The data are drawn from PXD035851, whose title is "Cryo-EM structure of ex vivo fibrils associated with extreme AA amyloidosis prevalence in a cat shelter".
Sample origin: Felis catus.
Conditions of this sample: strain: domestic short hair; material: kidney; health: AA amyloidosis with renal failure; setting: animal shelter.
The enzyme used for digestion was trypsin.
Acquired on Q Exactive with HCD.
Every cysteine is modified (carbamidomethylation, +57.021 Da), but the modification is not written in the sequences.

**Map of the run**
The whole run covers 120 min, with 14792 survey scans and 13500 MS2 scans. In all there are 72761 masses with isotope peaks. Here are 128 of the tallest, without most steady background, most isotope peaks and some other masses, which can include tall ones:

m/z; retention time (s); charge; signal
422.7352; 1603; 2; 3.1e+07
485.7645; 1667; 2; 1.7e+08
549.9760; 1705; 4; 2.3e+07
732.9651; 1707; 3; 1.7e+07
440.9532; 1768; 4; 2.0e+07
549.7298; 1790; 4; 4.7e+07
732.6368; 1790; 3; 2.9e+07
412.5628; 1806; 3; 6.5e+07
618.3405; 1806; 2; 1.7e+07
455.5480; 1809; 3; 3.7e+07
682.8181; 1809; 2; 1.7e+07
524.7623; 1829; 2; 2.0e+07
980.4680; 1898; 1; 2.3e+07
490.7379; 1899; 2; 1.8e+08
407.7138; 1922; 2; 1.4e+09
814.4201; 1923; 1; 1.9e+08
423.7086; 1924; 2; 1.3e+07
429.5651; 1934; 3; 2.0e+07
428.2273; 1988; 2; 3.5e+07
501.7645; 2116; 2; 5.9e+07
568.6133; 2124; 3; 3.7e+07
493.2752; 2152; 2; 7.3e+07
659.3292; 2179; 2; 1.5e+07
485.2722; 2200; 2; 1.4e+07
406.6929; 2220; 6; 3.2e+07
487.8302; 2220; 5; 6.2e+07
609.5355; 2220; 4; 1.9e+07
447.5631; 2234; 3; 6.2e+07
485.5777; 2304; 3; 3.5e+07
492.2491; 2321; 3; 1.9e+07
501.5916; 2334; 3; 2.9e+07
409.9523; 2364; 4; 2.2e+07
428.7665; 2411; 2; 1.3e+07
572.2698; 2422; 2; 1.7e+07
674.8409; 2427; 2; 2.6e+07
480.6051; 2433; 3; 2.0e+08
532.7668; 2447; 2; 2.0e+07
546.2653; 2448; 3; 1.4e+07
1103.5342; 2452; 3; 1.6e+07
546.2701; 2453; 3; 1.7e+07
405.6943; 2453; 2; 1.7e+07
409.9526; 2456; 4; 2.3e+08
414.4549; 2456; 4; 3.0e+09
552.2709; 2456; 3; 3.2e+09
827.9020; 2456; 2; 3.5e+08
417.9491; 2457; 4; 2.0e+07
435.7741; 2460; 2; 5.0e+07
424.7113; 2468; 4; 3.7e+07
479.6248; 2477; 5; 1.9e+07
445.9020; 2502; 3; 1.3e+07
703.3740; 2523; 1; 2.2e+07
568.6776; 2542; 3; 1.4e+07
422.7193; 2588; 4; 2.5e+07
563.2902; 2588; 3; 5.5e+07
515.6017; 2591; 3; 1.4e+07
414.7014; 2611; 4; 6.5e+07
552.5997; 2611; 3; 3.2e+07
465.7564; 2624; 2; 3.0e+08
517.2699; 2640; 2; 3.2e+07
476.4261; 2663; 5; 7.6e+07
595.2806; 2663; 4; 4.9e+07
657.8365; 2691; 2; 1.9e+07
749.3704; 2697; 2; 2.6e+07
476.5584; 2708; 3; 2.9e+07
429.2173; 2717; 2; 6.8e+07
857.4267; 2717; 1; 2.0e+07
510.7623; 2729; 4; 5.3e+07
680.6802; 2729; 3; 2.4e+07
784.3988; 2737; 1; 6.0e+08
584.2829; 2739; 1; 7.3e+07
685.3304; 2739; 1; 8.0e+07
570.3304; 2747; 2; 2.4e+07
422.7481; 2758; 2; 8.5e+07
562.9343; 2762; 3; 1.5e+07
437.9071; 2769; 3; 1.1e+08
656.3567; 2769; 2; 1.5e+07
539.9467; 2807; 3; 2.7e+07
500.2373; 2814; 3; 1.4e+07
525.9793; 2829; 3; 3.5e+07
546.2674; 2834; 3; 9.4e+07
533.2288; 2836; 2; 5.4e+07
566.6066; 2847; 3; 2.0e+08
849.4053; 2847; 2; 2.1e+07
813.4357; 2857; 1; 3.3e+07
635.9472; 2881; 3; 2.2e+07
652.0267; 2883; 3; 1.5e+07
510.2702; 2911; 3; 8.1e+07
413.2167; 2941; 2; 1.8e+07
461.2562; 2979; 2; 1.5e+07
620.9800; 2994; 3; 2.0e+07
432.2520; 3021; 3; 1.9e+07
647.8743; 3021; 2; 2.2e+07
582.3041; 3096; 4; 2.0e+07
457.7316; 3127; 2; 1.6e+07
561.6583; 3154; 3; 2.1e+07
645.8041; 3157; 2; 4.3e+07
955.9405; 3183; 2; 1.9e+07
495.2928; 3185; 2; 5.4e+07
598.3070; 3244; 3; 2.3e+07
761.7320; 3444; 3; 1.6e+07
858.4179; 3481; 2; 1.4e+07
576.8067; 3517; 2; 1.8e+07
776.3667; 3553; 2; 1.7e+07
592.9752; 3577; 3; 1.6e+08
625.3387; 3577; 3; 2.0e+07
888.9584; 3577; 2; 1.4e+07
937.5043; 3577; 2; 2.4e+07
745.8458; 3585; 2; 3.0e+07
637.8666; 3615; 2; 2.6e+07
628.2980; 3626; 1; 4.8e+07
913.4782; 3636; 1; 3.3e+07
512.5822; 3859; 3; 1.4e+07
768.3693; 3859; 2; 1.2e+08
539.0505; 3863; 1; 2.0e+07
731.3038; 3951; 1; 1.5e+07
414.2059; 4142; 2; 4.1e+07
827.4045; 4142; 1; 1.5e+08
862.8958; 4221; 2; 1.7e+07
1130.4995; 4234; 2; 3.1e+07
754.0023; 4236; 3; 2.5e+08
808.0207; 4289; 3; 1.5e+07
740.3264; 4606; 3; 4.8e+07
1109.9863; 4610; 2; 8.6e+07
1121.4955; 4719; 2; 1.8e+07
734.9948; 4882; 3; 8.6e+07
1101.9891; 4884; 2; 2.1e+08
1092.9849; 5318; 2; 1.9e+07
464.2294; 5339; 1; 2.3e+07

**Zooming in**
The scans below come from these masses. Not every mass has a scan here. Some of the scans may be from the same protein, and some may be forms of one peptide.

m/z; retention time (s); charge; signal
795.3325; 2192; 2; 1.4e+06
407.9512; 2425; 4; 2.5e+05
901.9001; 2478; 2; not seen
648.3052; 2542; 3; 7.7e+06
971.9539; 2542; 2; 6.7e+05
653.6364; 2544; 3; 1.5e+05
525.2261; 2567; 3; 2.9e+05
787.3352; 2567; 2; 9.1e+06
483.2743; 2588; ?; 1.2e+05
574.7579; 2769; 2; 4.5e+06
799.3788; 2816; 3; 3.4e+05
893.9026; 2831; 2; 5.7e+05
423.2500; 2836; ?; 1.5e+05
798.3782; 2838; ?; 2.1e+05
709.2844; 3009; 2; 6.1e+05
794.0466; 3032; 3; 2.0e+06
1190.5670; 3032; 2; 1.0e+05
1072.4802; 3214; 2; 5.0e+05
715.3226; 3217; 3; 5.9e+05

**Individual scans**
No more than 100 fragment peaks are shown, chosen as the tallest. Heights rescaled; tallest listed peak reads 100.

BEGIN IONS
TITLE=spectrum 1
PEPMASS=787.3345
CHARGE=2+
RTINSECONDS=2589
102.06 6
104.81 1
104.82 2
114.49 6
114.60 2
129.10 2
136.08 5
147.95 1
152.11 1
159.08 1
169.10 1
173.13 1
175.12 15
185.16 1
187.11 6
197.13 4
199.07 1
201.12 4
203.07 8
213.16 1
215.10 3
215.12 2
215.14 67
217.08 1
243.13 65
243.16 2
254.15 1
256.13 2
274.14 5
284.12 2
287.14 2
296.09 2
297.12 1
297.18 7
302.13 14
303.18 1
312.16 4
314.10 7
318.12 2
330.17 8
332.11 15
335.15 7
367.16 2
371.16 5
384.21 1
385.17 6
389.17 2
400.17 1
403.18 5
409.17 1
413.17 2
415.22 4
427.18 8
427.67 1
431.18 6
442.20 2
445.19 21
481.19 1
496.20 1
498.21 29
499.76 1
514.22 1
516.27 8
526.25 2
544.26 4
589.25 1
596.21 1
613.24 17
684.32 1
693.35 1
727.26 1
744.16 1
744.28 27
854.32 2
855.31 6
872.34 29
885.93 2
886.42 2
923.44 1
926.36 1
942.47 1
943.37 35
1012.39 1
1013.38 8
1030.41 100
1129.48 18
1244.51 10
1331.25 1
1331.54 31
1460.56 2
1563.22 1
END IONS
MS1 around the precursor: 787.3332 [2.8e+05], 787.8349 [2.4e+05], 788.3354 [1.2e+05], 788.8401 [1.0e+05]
Peptide: LESDVSAQMDYCR
Match probability: 0.99
Fragment assignments: 102.06 is imm E, 136.08 is imm Y, 159.08 is int SA, 169.10 is int VS-H2O, 175.12 is y1, 187.11 is int VS, 199.07 is int ES-H2O, 203.07 is int SD, 215.10 is int DV, 215.14 is a2, 217.08 is int ES, 243.13 is b2, 284.12 is int SDV-H2O, 287.14 is int SAQ, 302.13 is int SDV, 312.16 is b3-H2O, 314.10 is int ESD-H2O, 318.12 is y2-NH3, 330.17 is b3, 332.11 is int ESD, 335.15 is y2, 389.17 is int SDVS, 427.18 is b4-H2O, 427.67 is y6-H2O++, 431.18 is int ESDV, 445.19 is b4, 481.19 is y3-NH3, 498.21 is y3, 516.27 is a5, 526.25 is b5-H2O, 544.26 is b5, 596.21 is y4-NH3, 613.24 is y4, 684.32 is b7-H2O, 727.26 is y5-NH3, 744.28 is y5, 854.32 is y6-H2O, 855.31 is y6-NH3, 872.34 is y6, 926.36 is y7-NH3, 943.37 is y7, 1012.39 is y8-H2O, 1013.38 is y8-NH3, 1030.41 is y8, 1129.48 is y9, 1244.51 is y10, 1331.54 is y11

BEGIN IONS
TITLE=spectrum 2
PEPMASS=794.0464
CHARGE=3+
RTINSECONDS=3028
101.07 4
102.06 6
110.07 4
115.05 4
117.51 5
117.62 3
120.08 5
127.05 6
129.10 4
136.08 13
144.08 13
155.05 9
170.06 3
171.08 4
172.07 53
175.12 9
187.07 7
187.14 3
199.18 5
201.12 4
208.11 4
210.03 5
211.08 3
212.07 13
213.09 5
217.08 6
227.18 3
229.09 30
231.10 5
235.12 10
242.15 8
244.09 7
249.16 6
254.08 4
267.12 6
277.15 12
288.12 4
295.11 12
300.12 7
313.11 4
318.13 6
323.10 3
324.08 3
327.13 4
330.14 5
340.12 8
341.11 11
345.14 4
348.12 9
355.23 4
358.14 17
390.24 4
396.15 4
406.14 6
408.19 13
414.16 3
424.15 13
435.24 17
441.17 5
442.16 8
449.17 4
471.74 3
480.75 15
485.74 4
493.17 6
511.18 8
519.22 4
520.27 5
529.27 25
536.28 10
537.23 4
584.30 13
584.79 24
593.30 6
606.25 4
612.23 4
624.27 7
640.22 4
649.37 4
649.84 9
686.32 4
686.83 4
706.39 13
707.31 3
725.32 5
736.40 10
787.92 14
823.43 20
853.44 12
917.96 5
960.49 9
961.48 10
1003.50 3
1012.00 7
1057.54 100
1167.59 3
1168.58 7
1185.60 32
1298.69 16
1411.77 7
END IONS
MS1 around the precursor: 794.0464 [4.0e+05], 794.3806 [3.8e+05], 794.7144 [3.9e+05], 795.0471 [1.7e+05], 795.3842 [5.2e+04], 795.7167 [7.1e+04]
Peptide: NGGETSEMYLIQPHSSITPYR
Match probability: 0.99
Fragment assignments: 101.07 is imm Q, 102.06 is imm E, 110.07 is imm H, 115.05 is int GG, 136.08 is imm Y, 144.08 is a2, 155.05 is b2-NH3, 172.07 is b2, 175.12 is y1, 187.07 is int GE, 199.18 is int LI-CO, 201.12 is int SI, 211.08 is b3-H2O, 212.07 is b3-NH3, 213.09 is int ET-H2O, 217.08 is int SE, 227.18 is int LI, 229.09 is b3, 231.10 is int ET, 235.12 is int PH, 242.15 is int IQ, 244.09 is int GGE, 249.16 is int YL-CO, 267.12 is int MY-CO, 277.15 is int YL, 288.12 is int GET, 295.11 is int MY, 300.12 is int ETS-H2O, 318.13 is int ETS, 330.14 is a4, 340.12 is b4-H2O, 341.11 is b4-NH3, 345.14 is int GGET, 348.12 is int SEM, 355.23 is int LIQ, 358.14 is b4, 390.24 is int YLI, 408.19 is int MYL, 435.24 is y3, 441.17 is b5-H2O, 442.16 is b5-NH3, 449.17 is int TSEM, 471.74 is y8-H2O++, 480.75 is y8++, 511.18 is int SEMY, 520.27 is y9-H2O++, 529.27 is y9++, 536.28 is y4, 584.30 is y10-H2O++, 584.79 is y10-NH3++, 593.30 is y10++, 649.37 is y5, 649.84 is y11++, 706.39 is y12++, 736.40 is y6, 787.92 is y13++, 823.43 is y7, 853.44 is y14++, 917.96 is y15++, 960.49 is y8, 961.48 is y16++, 1012.00 is y17++, 1057.54 is y9, 1167.59 is y10-H2O, 1168.58 is y10-NH3, 1185.60 is y10, 1298.69 is y11, 1411.77 is y12

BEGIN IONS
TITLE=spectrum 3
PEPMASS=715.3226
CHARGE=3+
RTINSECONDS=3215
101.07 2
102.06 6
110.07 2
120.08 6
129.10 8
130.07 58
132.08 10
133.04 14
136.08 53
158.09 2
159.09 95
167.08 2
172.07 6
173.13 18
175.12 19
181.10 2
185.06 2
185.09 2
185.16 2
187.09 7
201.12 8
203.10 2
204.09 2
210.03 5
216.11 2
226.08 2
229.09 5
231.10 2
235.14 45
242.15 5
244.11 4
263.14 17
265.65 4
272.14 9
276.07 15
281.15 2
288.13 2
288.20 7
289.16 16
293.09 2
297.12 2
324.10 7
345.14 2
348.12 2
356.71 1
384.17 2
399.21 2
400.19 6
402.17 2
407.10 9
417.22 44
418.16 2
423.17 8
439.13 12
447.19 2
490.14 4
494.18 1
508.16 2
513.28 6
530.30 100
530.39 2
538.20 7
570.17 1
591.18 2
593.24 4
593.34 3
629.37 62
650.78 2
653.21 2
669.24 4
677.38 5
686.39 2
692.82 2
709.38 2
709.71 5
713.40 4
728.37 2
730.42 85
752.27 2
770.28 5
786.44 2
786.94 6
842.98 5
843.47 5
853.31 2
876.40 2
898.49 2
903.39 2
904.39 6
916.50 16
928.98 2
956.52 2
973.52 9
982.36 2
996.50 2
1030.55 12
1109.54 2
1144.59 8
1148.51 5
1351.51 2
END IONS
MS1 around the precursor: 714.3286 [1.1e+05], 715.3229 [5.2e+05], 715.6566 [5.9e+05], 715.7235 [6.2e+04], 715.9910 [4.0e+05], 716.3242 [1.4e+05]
Peptide: VYCDMTTENGGWTVIQNR
Match probability: 0.99
Fragment assignments: 101.07 is imm Q, 102.06 is imm E, 133.04 is imm C(cam), 136.08 is imm Y, 158.09 is y1-NH3, 159.09 is imm W, 172.07 is int NG, 173.13 is int TV-CO, 175.12 is y1, 185.09 is int TT-H2O, 201.12 is int TV, 203.10 is int TT, 216.11 is int GW-CO, 229.09 is int NGG, 231.10 is int TE, 235.14 is a2, 242.15 is int IQ, 244.11 is int GW, 263.14 is b2, 265.65 is y4++, 272.14 is y2-NH3, 276.07 is int CD, 288.13 is int WT, 289.16 is y2, 324.10 is int YC, 345.14 is int TEN, 348.12 is int DMT, 356.71 is y6-H2O++, 399.21 is y3-H2O, 400.19 is y3-NH3, 407.10 is int CDM, 417.22 is y3, 423.17 is b3, 439.13 is int YCD, 513.28 is y4-NH3, 530.30 is y4, 538.20 is b4, 570.17 is int YCDM, 629.37 is y5, 669.24 is b5, 730.42 is y6, 752.27 is b6-H2O, 770.28 is b6, 898.49 is y7-H2O, 916.50 is y7, 973.52 is y8, 982.36 is b8-H2O, 1030.55 is y9, 1144.59 is y10

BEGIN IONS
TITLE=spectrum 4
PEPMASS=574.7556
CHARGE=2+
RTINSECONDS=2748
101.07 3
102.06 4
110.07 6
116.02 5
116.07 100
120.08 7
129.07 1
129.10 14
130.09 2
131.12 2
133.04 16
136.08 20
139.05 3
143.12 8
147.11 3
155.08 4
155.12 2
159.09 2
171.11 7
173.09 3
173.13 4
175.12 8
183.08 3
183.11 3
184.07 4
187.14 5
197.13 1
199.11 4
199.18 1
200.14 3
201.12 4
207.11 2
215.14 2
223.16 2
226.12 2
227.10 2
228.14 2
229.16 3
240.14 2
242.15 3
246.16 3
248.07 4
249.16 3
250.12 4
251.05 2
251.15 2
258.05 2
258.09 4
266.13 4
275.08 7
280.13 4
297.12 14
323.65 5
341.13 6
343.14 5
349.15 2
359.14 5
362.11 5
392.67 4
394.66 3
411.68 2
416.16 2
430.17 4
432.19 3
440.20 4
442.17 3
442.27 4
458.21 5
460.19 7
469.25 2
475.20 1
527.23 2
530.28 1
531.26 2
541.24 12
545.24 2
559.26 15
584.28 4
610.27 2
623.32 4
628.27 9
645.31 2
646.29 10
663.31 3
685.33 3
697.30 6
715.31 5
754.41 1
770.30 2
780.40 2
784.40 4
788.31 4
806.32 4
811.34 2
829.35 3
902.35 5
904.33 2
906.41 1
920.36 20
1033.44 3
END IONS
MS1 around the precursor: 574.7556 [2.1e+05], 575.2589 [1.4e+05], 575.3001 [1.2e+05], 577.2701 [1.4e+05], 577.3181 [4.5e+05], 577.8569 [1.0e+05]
Peptide: TPCTVSCNIP
Match probability: 0.99
Fragment assignments: 116.07 is y1, 133.04 is imm C(cam), 171.11 is a2, 173.13 is int TV-CO, 183.11 is int TV-H2O, 199.11 is b2, 200.14 is int NI-CO, 201.12 is int TV, 228.14 is int NI, 229.16 is y2, 248.07 is int SC, 258.09 is int PC, 275.08 is int CN, 341.13 is b3-H2O, 359.14 is b3, 362.11 is int SCN, 432.19 is a4, 442.17 is b4-H2O, 458.21 is int PCTV, 460.19 is b4, 475.20 is int SCNI, 531.26 is a5, 541.24 is b5-H2O, 545.24 is int PCTVS, 559.26 is b5, 628.27 is b6-H2O, 646.29 is b6, 788.31 is b7-H2O, 806.32 is b7, 902.35 is b8-H2O, 920.36 is b8, 1033.44 is b9

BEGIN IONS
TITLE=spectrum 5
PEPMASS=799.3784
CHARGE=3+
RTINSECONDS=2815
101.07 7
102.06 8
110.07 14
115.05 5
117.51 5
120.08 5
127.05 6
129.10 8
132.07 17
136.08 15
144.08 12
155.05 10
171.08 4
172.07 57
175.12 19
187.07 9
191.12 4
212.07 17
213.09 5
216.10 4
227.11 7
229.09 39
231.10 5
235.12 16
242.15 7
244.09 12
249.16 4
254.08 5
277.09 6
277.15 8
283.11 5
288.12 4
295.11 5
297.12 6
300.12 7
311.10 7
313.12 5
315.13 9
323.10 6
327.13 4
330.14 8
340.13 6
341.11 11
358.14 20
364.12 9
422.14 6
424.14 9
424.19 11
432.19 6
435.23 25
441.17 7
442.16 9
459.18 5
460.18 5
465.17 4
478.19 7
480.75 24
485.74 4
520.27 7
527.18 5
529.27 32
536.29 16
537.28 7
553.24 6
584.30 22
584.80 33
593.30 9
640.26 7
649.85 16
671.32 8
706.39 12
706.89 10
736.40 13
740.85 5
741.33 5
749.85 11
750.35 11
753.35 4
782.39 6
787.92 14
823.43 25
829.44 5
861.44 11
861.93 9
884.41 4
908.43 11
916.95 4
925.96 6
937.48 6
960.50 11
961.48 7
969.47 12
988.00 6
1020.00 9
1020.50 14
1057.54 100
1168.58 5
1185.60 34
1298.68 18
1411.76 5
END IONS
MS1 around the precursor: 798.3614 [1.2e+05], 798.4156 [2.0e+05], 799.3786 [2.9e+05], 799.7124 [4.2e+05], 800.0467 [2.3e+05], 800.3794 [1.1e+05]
Compared with scan 2, the neutral mass is about 16.00 Da heavier. Shared peaks include that scan's y9++, y10, y10++, y11, y11++, y12, y12++ and y13++. Moved by the same mass, divided by the ion's charge: scan 2's y14++ to 861.44, y15++ to 925.96, y16++ to 969.47, y17++ to 1020.00.
Peptide: NGGETSEM[Oxidation]YLIQPHSSITPYR
Match probability: 0.99
Fragment assignments: 101.07 is imm Q, 102.06 is imm E, 110.07 is imm H, 115.05 is int GG, 136.08 is imm Y, 144.08 is a2, 155.05 is b2-NH3, 172.07 is b2, 175.12 is y1, 187.07 is int GE, 212.07 is b3-NH3, 213.09 is int ET-H2O, 229.09 is b3, 231.10 is int ET, 235.12 is int PH, 242.15 is int IQ, 244.09 is int GGE, 249.16 is int YL-CO, 277.09 is int EM[Oxidation], 277.15 is int YL, 283.11 is int M[Oxidation]Y-CO, 288.12 is int GET, 311.10 is int M[Oxidation]Y, 330.14 is a4, 340.13 is b4-H2O, 341.11 is b4-NH3, 358.14 is b4, 364.12 is int SEM[Oxidation], 424.19 is int M[Oxidation]YL, 435.23 is y3, 441.17 is b5-H2O, 442.16 is b5-NH3, 459.18 is b5, 480.75 is y8++, 520.27 is y9-H2O++, 527.18 is int SEM[Oxidation]Y, 529.27 is y9++, 536.29 is y4, 553.24 is int EM[Oxidation]YL, 584.30 is y10-H2O++, 584.80 is y10-NH3++, 593.30 is y10++, 649.85 is y11++, 706.39 is y12++, 736.40 is y6, 787.92 is y13++, 823.43 is y7, 829.44 is y14-CH4SO++, 861.44 is y14++, 916.95 is y15-H2O++, 925.96 is y15++, 937.48 is y16-CH4SO++, 960.50 is y8, 969.47 is y16++, 988.00 is y17-CH4SO++, 1020.00 is y17++, 1020.50 is y17++ isotope, 1057.54 is y9, 1168.58 is y10-NH3, 1185.60 is y10, 1298.68 is y11, 1411.76 is y12

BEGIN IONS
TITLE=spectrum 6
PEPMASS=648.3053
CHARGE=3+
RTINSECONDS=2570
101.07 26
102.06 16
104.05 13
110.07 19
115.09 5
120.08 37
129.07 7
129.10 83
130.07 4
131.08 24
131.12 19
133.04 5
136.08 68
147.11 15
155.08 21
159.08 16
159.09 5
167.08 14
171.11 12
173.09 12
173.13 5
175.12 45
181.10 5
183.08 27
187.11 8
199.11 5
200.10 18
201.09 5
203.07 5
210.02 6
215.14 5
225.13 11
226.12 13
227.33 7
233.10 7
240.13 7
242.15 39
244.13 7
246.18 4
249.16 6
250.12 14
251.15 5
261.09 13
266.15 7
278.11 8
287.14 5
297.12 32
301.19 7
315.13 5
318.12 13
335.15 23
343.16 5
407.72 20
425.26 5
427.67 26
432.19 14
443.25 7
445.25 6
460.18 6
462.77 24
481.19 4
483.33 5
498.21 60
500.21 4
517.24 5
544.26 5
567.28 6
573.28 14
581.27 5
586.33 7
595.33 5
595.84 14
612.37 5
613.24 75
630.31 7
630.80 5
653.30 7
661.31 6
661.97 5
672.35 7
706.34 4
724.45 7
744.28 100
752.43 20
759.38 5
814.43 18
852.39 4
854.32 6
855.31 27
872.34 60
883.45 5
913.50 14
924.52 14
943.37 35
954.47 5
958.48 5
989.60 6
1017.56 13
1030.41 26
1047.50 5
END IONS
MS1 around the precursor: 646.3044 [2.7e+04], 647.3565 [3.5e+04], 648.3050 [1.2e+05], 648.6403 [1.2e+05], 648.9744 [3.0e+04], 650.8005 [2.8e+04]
Relative to scan 1, this peptide measures about 369.24 Da heavier. Recurring here: that scan's y1, y2, y3, y4, y5, y6, y7 and y8. Shifted by that mass: that scan's b2 to 612.37 (b5 here), b4 to 814.43 (b7 here), b5 to 913.50 (b8 here).
Peptide: IQKLESDVSAQMDYCR
Match probability: 0.99
Fragment assignments: 101.07 is imm Q, 102.06 is imm E, 104.05 is imm M, 131.08 is int SA-CO, 133.04 is imm C(cam), 136.08 is imm Y, 159.08 is int SA, 175.12 is y1, 187.11 is int VS, 200.10 is int AQ, 203.07 is int SD, 225.13 is b2-NH3, 242.15 is b2, 287.14 is int SAQ, 318.12 is y2-NH3, 335.15 is y2, 407.72 is b7++, 427.67 is y6-H2O++, 483.33 is b4, 498.21 is y3, 612.37 is b5, 613.24 is y4, 744.28 is y5, 814.43 is b7, 854.32 is y6-H2O, 855.31 is y6-NH3, 872.34 is y6, 913.50 is b8, 943.37 is y7, 1030.41 is y8

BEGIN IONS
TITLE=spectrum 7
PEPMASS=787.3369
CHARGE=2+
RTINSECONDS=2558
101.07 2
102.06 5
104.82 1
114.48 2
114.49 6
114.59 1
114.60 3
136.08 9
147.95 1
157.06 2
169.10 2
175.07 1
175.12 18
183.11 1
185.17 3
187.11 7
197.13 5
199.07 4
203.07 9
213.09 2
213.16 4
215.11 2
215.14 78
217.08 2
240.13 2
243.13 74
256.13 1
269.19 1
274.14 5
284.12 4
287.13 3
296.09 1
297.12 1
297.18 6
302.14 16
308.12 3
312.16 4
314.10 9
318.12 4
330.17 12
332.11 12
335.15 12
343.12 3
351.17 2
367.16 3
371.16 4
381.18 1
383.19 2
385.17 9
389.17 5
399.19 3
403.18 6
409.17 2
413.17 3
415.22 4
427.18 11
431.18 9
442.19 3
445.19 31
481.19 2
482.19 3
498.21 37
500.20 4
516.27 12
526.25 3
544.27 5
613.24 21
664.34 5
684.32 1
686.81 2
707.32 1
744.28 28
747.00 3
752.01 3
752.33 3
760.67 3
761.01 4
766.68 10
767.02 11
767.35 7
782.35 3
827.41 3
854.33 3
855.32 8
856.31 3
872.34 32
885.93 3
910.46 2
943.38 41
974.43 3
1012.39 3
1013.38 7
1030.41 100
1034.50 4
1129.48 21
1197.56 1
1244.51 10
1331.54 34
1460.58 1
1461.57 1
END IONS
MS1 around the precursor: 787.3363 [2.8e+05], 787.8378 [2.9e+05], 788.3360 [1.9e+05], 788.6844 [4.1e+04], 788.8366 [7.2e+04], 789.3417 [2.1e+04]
The same precursor as scan 1. The peaks in common include that scan's y4, y5, y6, y7, y8, y9, y10 and y11.
Peptide: LESDVSAQMDYCR
Match probability: 0.99
Fragment assignments: 101.07 is imm Q, 102.06 is imm E, 136.08 is imm Y, 169.10 is int VS-H2O, 175.07 is int SD-CO, 175.12 is y1, 187.11 is int VS, 199.07 is int ES-H2O, 203.07 is int SD, 215.14 is a2, 217.08 is int ES, 243.13 is b2, 284.12 is int SDV-H2O, 287.13 is int SAQ, 302.14 is int SDV, 312.16 is b3-H2O, 314.10 is int ESD-H2O, 318.12 is y2-NH3, 330.17 is b3, 332.11 is int ESD, 335.15 is y2, 389.17 is int SDVS, 427.18 is b4-H2O, 431.18 is int ESDV, 445.19 is b4, 481.19 is y3-NH3, 498.21 is y3, 516.27 is a5, 526.25 is b5-H2O, 544.27 is b5, 613.24 is y4, 684.32 is b7-H2O, 744.28 is y5, 854.33 is y6-H2O, 872.34 is y6, 943.38 is y7, 1012.39 is y8-H2O, 1013.38 is y8-NH3, 1030.41 is y8, 1129.48 is y9, 1244.51 is y10, 1331.54 is y11, 1460.58 is y12

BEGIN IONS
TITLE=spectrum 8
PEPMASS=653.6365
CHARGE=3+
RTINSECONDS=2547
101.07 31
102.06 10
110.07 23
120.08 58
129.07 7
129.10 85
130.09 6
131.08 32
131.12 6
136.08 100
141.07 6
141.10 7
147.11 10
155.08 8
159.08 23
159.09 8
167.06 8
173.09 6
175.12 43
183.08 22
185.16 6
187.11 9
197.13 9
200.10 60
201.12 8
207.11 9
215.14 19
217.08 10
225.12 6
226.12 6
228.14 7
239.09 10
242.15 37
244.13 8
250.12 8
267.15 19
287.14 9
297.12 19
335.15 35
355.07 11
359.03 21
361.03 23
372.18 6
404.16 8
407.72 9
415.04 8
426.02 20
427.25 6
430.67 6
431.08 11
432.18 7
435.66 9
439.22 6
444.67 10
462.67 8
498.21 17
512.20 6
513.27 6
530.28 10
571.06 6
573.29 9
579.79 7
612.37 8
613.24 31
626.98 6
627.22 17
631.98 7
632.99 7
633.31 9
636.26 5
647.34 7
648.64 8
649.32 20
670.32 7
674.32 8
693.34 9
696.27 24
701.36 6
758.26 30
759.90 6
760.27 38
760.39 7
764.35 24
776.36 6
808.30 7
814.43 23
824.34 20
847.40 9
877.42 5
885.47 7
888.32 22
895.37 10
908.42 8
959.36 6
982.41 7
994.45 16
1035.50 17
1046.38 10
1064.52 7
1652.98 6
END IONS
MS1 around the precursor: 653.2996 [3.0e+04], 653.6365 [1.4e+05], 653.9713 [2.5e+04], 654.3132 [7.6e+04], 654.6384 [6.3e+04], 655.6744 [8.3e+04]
Relative to scan 6, the neutral mass is about 15.99 Da heavier. Shared peaks include scan 6's b2, b5, b7, b7++, y1, y2, y3 and y4. Shifted by that mass: that scan's y5 to 760.27, y6 to 888.32, y7 to 959.36.
Peptide: IQKLESDVSAQM[Oxidation]DYCR
Match probability: 0.99
Fragment assignments: 101.07 is imm Q, 102.06 is imm E, 136.08 is imm Y, 175.12 is y1, 225.12 is b2-NH3, 242.15 is b2, 287.14 is int SAQ, 335.15 is y2, 407.72 is b7++, 435.66 is y6-H2O++, 444.67 is y6++, 498.21 is y3, 612.37 is b5, 613.24 is y4, 696.27 is y5-CH4SO, 760.27 is y5, 814.43 is b7, 824.34 is y6-CH4SO, 888.32 is y6, 895.37 is y7-CH4SO, 959.36 is y7

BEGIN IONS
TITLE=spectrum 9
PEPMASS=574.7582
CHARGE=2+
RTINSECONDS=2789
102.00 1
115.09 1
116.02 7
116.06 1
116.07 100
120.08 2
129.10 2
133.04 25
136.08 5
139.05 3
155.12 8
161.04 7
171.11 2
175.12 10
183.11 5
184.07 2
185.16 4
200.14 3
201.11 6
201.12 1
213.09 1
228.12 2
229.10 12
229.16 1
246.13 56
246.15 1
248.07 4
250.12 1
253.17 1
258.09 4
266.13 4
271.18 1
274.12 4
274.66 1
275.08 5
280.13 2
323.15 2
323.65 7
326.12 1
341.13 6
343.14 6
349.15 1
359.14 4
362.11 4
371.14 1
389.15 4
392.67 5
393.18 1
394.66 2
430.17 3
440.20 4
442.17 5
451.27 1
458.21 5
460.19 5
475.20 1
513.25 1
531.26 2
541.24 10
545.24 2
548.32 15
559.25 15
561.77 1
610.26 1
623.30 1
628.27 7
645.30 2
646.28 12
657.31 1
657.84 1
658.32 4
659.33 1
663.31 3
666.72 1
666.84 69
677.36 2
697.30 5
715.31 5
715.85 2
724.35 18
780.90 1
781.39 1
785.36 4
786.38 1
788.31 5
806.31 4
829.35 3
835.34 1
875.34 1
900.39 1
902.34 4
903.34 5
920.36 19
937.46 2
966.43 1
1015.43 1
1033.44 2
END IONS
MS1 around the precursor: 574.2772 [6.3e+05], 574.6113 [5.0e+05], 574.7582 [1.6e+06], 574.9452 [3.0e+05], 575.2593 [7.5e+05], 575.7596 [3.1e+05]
Same precursor as scan 4. Recurring here: scan 4's b4, b5, b6, b7, b8, b9, y1 and y2.
Peptide: TPCTVSCNIP
Match probability: 0.98
Fragment assignments: 116.07 is y1, 133.04 is imm C(cam), 171.11 is a2, 229.16 is y2, 341.13 is b3-H2O, 359.14 is b3, 362.11 is int SCN, 442.17 is b4-H2O, 458.21 is int PCTV, 460.19 is b4, 475.20 is int SCNI, 531.26 is a5, 541.24 is b5-H2O, 545.24 is int PCTVS, 559.25 is b5, 628.27 is b6-H2O, 646.28 is b6, 788.31 is b7-H2O, 806.31 is b7, 902.34 is b8-H2O, 903.34 is b8-NH3, 920.36 is b8, 1015.43 is b9-H2O, 1033.44 is b9

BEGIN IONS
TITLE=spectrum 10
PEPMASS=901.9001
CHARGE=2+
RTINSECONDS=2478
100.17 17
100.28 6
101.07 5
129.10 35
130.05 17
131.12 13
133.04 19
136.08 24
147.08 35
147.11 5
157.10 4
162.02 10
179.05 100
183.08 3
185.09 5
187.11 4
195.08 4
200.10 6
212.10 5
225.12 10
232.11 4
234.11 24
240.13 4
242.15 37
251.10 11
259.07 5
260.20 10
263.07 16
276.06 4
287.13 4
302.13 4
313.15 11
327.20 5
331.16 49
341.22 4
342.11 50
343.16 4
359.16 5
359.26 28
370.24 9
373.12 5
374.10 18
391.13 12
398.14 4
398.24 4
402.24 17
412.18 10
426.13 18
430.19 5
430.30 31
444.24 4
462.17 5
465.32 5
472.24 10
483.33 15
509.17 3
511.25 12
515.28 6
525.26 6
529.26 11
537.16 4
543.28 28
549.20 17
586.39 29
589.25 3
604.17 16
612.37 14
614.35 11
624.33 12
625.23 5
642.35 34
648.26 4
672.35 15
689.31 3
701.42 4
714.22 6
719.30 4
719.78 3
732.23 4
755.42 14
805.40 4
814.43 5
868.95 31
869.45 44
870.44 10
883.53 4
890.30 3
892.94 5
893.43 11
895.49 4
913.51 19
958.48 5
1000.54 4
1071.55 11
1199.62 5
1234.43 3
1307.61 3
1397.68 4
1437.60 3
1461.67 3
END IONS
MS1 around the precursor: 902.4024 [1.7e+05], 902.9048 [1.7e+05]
Against scan 8, this peptide measures about 156.10 Da lighter. Shared peaks include that scan's b2, b5 and b7. Shifted by that mass: scan 8's y2 to 179.05 (y1 here), y3 to 342.11 (y2 here), y5 to 604.17 (y4 here), y6 to 732.23 (y5 here).
Peptide: IQKLESDVSAQM[Oxidation]DYC
Match probability: 0.99
Fragment assignments: 101.07 is imm Q, 133.04 is imm C(cam), 136.08 is imm Y, 179.05 is y1, 225.12 is b2-NH3, 242.15 is b2, 287.13 is int SAQ, 302.13 is int SDV, 342.11 is y2, 370.24 is b3, 391.13 is int QM[Oxidation]D, 426.13 is int M[Oxidation]DY, 462.17 is int AQM[Oxidation]D, 465.32 is b4-H2O, 483.33 is b4, 604.17 is y4, 612.37 is b5, 714.22 is y5-H2O, 732.23 is y5, 814.43 is b7, 890.30 is y7, 895.49 is b8-H2O, 913.51 is b8, 1000.54 is b9, 1071.55 is b10, 1199.62 is b11, 1461.67 is b13

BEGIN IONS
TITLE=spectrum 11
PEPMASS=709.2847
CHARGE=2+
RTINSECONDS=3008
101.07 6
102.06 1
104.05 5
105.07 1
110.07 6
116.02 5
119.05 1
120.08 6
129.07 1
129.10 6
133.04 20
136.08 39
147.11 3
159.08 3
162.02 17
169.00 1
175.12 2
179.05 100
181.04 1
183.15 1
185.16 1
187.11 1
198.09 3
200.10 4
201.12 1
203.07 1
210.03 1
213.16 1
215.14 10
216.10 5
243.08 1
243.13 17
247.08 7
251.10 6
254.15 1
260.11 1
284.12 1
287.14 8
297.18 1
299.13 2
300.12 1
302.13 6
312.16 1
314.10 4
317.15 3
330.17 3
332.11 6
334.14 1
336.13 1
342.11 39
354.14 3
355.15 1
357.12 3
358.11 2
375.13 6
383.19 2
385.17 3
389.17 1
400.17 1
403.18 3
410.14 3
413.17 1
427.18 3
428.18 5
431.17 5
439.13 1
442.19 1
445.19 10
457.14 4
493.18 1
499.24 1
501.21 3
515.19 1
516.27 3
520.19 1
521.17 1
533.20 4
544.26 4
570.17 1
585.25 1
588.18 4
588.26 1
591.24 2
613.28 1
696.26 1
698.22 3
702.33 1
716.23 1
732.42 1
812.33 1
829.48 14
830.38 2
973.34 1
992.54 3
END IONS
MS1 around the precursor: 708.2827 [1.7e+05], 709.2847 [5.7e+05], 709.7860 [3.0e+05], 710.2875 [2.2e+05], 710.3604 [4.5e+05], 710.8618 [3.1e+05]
Compared with scan 1, this peptide measures about 156.10 Da lighter. Shared peaks include that scan's b2, b3, b4 and b5. Shifted by that mass: that scan's y2 to 179.05 (y1 here), y3 to 342.11 (y2 here), y4 to 457.14 (y3 here), y5 to 588.18 (y4 here), y6 to 716.23 (y5 here).
Peptide: LESDVSAQMDYC
Match probability: 0.99
Fragment assignments: 101.07 is imm Q, 102.06 is imm E, 104.05 is imm M, 133.04 is imm C(cam), 136.08 is imm Y, 159.08 is int SA, 179.05 is y1, 187.11 is int VS, 200.10 is int AQ, 203.07 is int SD, 215.14 is a2, 243.13 is b2, 247.08 is int MD, 260.11 is int QM, 284.12 is int SDV-H2O, 287.14 is int SAQ, 302.13 is int SDV, 312.16 is b3-H2O, 314.10 is int ESD-H2O, 330.17 is b3, 332.11 is int ESD, 342.11 is y2, 375.13 is int QMD, 389.17 is int SDVS, 410.14 is int MDY, 427.18 is b4-H2O, 439.13 is y3-H2O, 445.19 is b4, 457.14 is y3, 516.27 is a5, 544.26 is b5, 570.17 is y4-H2O, 588.18 is y4, 613.28 is b6-H2O, 698.22 is y5-H2O, 702.33 is b7, 716.23 is y5

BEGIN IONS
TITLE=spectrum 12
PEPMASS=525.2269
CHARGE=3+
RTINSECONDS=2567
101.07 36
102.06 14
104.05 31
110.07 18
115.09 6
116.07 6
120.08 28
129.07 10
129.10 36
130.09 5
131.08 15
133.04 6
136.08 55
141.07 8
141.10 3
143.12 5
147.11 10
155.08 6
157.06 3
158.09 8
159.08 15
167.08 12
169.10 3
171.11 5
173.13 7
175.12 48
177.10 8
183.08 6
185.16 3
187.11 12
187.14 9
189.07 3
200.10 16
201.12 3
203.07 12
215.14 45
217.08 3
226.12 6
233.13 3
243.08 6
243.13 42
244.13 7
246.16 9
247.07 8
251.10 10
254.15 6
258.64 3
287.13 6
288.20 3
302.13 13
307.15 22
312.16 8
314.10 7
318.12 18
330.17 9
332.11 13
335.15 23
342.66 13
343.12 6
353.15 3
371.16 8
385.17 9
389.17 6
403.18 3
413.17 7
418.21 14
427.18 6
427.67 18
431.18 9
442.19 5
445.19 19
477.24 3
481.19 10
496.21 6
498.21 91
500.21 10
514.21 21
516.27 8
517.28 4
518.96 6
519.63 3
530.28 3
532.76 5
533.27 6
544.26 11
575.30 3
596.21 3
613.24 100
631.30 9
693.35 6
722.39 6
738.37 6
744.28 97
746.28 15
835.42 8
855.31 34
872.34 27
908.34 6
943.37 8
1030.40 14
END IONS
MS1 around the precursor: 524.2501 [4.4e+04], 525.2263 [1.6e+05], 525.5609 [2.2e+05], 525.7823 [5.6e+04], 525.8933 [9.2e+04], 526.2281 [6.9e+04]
Same neutral mass as scan 7, in a different charge state and at about the same time. Recurring here: scan 7's y1, y2, y3, y4, y5, y6, y7 and y8.
Peptide: LESDVSAQMDYCR
Match probability: 0.99
Fragment assignments: 101.07 is imm Q, 102.06 is imm E, 104.05 is imm M, 131.08 is int SA-CO, 133.04 is imm C(cam), 136.08 is imm Y, 141.07 is int SA-H2O, 158.09 is y1-NH3, 159.08 is int SA, 169.10 is int VS-H2O, 175.12 is y1, 187.11 is int VS, 200.10 is int AQ, 203.07 is int SD, 215.14 is a2, 217.08 is int ES, 243.13 is b2, 247.07 is int MD, 287.13 is int SAQ, 302.13 is int SDV, 312.16 is b3-H2O, 314.10 is int ESD-H2O, 318.12 is y2-NH3, 330.17 is b3, 332.11 is int ESD, 335.15 is y2, 389.17 is int SDVS, 427.18 is b4-H2O, 427.67 is y6-H2O++, 431.18 is int ESDV, 445.19 is b4, 481.19 is y3-NH3, 498.21 is y3, 516.27 is a5, 544.26 is b5, 596.21 is y4-NH3, 613.24 is y4, 631.30 is b6, 744.28 is y5, 855.31 is y6-NH3, 872.34 is y6, 943.37 is y7, 1030.40 is y8

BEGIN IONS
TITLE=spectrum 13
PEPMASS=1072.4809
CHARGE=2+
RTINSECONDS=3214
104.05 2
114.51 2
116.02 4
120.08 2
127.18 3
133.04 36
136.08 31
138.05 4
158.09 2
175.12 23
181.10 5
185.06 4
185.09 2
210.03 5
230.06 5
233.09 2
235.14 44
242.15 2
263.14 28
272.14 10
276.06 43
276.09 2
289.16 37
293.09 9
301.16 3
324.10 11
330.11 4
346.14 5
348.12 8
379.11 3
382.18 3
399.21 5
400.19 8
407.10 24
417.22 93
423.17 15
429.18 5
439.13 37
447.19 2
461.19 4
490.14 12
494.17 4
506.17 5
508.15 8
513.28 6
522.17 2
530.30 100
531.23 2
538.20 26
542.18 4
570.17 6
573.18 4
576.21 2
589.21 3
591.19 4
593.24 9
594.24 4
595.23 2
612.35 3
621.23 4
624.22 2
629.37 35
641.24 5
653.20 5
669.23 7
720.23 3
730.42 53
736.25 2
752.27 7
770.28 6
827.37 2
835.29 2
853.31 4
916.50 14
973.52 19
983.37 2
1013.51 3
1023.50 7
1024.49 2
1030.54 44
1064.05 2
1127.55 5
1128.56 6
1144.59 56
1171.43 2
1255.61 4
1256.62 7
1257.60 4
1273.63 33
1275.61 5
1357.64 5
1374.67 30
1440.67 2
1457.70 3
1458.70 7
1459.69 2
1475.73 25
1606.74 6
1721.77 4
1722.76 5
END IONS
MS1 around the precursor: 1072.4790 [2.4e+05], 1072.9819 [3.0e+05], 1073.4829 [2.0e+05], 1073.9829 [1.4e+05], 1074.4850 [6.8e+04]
The same neutral mass as scan 3, in a different charge state and at about the same time. The peaks in common include that scan's y3, y4, y5, y6, y7, y8, y9 and y10.
Peptide: VYCDMTTENGGWTVIQNR
Match probability: 0.99
Fragment assignments: 104.05 is imm M, 133.04 is imm C(cam), 136.08 is imm Y, 158.09 is y1-NH3, 175.12 is y1, 233.09 is int MT, 235.14 is a2, 242.15 is int IQ, 263.14 is b2, 272.14 is y2-NH3, 276.06 is int CD, 289.16 is y2, 324.10 is int YC, 330.11 is int DMT-H2O, 348.12 is int DMT, 399.21 is y3-H2O, 400.19 is y3-NH3, 407.10 is int CDM, 417.22 is y3, 423.17 is b3, 439.13 is int YCD, 508.15 is int CDMT, 513.28 is y4-NH3, 530.30 is y4, 538.20 is b4, 570.17 is int YCDM, 612.35 is y5-NH3, 629.37 is y5, 641.24 is a5, 669.23 is b5, 730.42 is y6, 752.27 is b6-H2O, 770.28 is b6, 916.50 is y7, 973.52 is y8, 1013.51 is y9-NH3, 1030.54 is y9, 1127.55 is y10-NH3, 1128.56 is y10-NH3 isotope, 1144.59 is y10, 1255.61 is y11-H2O, 1273.63 is y11, 1357.64 is y12-NH3, 1374.67 is y12, 1457.70 is y13-H2O, 1458.70 is y13-NH3, 1475.73 is y13

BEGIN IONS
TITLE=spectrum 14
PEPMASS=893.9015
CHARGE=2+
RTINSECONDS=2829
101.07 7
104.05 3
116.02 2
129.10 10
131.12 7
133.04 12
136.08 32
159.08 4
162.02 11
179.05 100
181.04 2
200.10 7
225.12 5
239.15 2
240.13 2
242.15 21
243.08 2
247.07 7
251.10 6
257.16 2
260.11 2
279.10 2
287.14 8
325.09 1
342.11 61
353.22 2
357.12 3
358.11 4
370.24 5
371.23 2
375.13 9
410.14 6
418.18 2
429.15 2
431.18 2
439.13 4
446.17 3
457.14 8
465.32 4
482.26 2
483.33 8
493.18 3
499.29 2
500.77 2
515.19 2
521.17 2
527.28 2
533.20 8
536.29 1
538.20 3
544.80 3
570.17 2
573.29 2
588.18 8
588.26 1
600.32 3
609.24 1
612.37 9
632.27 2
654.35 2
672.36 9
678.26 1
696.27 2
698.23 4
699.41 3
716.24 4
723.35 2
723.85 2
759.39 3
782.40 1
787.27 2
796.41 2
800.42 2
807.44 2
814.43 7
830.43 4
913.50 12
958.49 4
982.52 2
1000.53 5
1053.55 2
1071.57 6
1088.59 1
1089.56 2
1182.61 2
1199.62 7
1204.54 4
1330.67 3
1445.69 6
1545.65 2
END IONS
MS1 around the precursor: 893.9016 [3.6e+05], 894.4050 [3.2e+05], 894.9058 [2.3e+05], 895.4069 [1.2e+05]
Against scan 10, this peptide measures about 16.00 Da lighter. The peaks in common include scan 10's b5, b7, b8, b9, b10, b11, y1 and y2. Shifted by that mass: scan 10's b13 to 1445.69, y4 to 588.18, y5 to 716.24.
Peptide: IQKLESDVSAQMDYC
Match probability: 0.99
Fragment assignments: 101.07 is imm Q, 104.05 is imm M, 133.04 is imm C(cam), 136.08 is imm Y, 159.08 is int SA, 179.05 is y1, 200.10 is int AQ, 225.12 is b2-NH3, 242.15 is b2, 247.07 is int MD, 251.10 is int DY-CO, 257.16 is int QK, 260.11 is int QM, 279.10 is int DY, 287.14 is int SAQ, 342.11 is y2, 353.22 is b3-NH3, 370.24 is b3, 371.23 is int KLE, 375.13 is int QMD, 410.14 is int MDY, 418.18 is int SAQM, 431.18 is int ESDV, 439.13 is y3-H2O, 446.17 is int AQMD, 457.14 is y3, 465.32 is b4-H2O, 483.33 is b4, 499.29 is int QKLE, 500.77 is b9++, 527.28 is b10-H2O++, 536.29 is b10++, 538.20 is int QMDY, 570.17 is y4-H2O, 588.18 is y4, 600.32 is b11++, 612.37 is b5, 698.23 is y5-H2O, 699.41 is b6, 716.24 is y5, 723.35 is b13++, 723.85 is b13++ isotope, 787.27 is y6, 796.41 is b7-H2O, 814.43 is b7, 913.50 is b8, 982.52 is b9-H2O, 1000.53 is b9, 1053.55 is b10-H2O, 1071.57 is b10, 1182.61 is b11-NH3, 1199.62 is b11, 1330.67 is b12, 1445.69 is b13, 1545.65 is y13

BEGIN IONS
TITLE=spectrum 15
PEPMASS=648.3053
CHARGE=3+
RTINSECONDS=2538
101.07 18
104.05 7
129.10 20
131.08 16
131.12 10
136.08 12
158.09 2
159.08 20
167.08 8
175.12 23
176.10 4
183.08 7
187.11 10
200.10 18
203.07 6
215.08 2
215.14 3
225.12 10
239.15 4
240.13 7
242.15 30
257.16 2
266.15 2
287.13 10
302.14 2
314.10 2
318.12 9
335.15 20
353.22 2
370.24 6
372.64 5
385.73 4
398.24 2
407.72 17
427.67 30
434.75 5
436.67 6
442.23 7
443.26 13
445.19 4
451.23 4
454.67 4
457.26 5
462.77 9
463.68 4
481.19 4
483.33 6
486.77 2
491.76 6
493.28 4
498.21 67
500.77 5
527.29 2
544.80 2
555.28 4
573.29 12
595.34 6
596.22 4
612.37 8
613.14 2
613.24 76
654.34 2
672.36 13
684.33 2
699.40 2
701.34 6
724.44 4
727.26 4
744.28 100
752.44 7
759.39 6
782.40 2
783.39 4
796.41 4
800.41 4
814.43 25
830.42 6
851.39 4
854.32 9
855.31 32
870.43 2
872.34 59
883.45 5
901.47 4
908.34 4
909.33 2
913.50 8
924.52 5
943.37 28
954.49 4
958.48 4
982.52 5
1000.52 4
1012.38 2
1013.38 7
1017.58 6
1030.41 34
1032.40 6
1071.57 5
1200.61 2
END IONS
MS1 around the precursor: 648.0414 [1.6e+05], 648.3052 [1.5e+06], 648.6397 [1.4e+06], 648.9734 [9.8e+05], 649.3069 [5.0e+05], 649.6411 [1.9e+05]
The same precursor as scan 6. The peaks in common include scan 6's y1, y2, y3, y4, y5, y6, y7 and y8.
Peptide: IQKLESDVSAQMDYCR
Match probability: 0.99
Fragment assignments: 101.07 is imm Q, 104.05 is imm M, 131.08 is int SA-CO, 136.08 is imm Y, 158.09 is y1-NH3, 159.08 is int SA, 175.12 is y1, 187.11 is int VS, 200.10 is int AQ, 203.07 is int SD, 225.12 is b2-NH3, 242.15 is b2, 257.16 is int QK, 287.13 is int SAQ, 302.14 is int SDV, 318.12 is y2-NH3, 335.15 is y2, 353.22 is b3-NH3, 370.24 is b3, 372.64 is y5++, 407.72 is b7++, 427.67 is y6-H2O++, 436.67 is y6++, 445.19 is int LESD, 457.26 is b8++, 463.68 is y7-NH3++, 481.19 is y3-NH3, 483.33 is b4, 491.76 is b9-H2O++, 498.21 is y3, 500.77 is b9++, 527.29 is b10-H2O++, 595.34 is b5-NH3, 596.22 is y4-NH3, 612.37 is b5, 613.24 is y4, 699.40 is b6, 727.26 is y5-NH3, 744.28 is y5, 796.41 is b7-H2O, 814.43 is b7, 851.39 is y14++, 854.32 is y6-H2O, 855.31 is y6-NH3, 872.34 is y6, 913.50 is b8, 943.37 is y7, 982.52 is b9-H2O, 1000.52 is b9, 1012.38 is y8-H2O, 1013.38 is y8-NH3, 1030.41 is y8, 1071.57 is b10

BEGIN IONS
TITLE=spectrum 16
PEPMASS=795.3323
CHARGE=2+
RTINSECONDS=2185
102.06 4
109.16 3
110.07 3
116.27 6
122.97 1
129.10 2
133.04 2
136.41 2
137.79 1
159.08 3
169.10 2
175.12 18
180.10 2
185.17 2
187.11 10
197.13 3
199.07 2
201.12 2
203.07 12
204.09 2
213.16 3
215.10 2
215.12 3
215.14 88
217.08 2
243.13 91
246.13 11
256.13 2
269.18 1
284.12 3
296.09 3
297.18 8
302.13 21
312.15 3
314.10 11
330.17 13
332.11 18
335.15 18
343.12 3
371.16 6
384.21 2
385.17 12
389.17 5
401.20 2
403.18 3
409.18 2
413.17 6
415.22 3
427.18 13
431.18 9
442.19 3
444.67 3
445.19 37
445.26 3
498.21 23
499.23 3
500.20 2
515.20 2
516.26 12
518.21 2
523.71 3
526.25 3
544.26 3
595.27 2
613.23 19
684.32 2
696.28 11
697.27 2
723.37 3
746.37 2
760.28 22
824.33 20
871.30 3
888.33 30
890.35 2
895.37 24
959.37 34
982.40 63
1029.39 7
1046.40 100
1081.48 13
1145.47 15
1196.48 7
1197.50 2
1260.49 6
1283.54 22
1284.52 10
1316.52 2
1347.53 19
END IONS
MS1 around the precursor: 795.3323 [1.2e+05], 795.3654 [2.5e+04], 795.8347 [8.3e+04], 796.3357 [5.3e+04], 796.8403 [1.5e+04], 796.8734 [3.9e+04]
Relative to scan 7, this peptide measures about 15.99 Da heavier. The peaks in common include that scan's b2, b3, b4, b5, y1, y2, y3 and y4. Moved by the same mass: scan 7's y5 to 760.28, y6 to 888.33, y7 to 959.37, y8 to 1046.40, y9 to 1145.47.
Peptide: LESDVSAQM[Oxidation]DYCR
Match probability: 0.99
Fragment assignments: 102.06 is imm E, 133.04 is imm C(cam), 159.08 is int SA, 169.10 is int VS-H2O, 175.12 is y1, 187.11 is int VS, 199.07 is int ES-H2O, 203.07 is int SD, 215.10 is int DV, 215.14 is a2, 217.08 is int ES, 243.13 is b2, 284.12 is int SDV-H2O, 302.13 is int SDV, 312.15 is b3-H2O, 314.10 is int ESD-H2O, 330.17 is b3, 332.11 is int ESD, 335.15 is y2, 389.17 is int SDVS, 427.18 is b4-H2O, 431.18 is int ESDV, 444.67 is y6++, 445.19 is b4, 498.21 is y3, 515.20 is y8-NH3++, 516.26 is a5, 523.71 is y8++, 526.25 is b5-H2O, 544.26 is b5, 613.23 is y4, 684.32 is b7-H2O, 696.28 is y5-CH4SO, 760.28 is y5, 824.33 is y6-CH4SO, 871.30 is y6-NH3, 888.33 is y6, 895.37 is y7-CH4SO, 959.37 is y7, 982.40 is y8-CH4SO, 1029.39 is y8-NH3, 1046.40 is y8, 1081.48 is y9-CH4SO, 1145.47 is y9, 1260.49 is y10, 1283.54 is y11-CH4SO, 1347.53 is y11

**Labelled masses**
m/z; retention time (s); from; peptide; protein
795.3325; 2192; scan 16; LESDVSAQM[Oxidation]DYCR; FGB
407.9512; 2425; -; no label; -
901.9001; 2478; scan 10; IQKLESDVSAQM[Oxidation]DYC; FGB
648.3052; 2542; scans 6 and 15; IQKLESDVSAQMDYCR; FGB
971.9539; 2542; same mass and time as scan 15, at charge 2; IQKLESDVSAQMDYCR; FGB
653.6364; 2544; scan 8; IQKLESDVSAQM[Oxidation]DYCR; FGB
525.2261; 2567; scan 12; LESDVSAQMDYCR; FGB
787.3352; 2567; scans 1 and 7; LESDVSAQMDYCR; FGB
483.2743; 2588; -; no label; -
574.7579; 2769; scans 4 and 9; TPCTVSCNIP; FGB
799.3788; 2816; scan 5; NGGETSEM[Oxidation]YLIQPHSSITPYR; FGB
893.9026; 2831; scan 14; IQKLESDVSAQMDYC; FGB
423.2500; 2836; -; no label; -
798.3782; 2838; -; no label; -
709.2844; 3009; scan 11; LESDVSAQMDYC; FGB
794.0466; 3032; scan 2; NGGETSEMYLIQPHSSITPYR; FGB
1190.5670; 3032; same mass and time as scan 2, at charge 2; NGGETSEMYLIQPHSSITPYR; FGB
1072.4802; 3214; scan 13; VYCDMTTENGGWTVIQNR; FGB
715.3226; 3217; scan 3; VYCDMTTENGGWTVIQNR; FGB

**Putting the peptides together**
- Scans 1, 2, 3, 4, 5, 6, 7, 8, 9, 10, 11, 12, 13, 14, 15 and 16: 7 peptides of Fibrinogen beta chain (FGB, A0ABI7Z0Z5). These scans cover residues 249-274 and 287-325 of its 531 residues.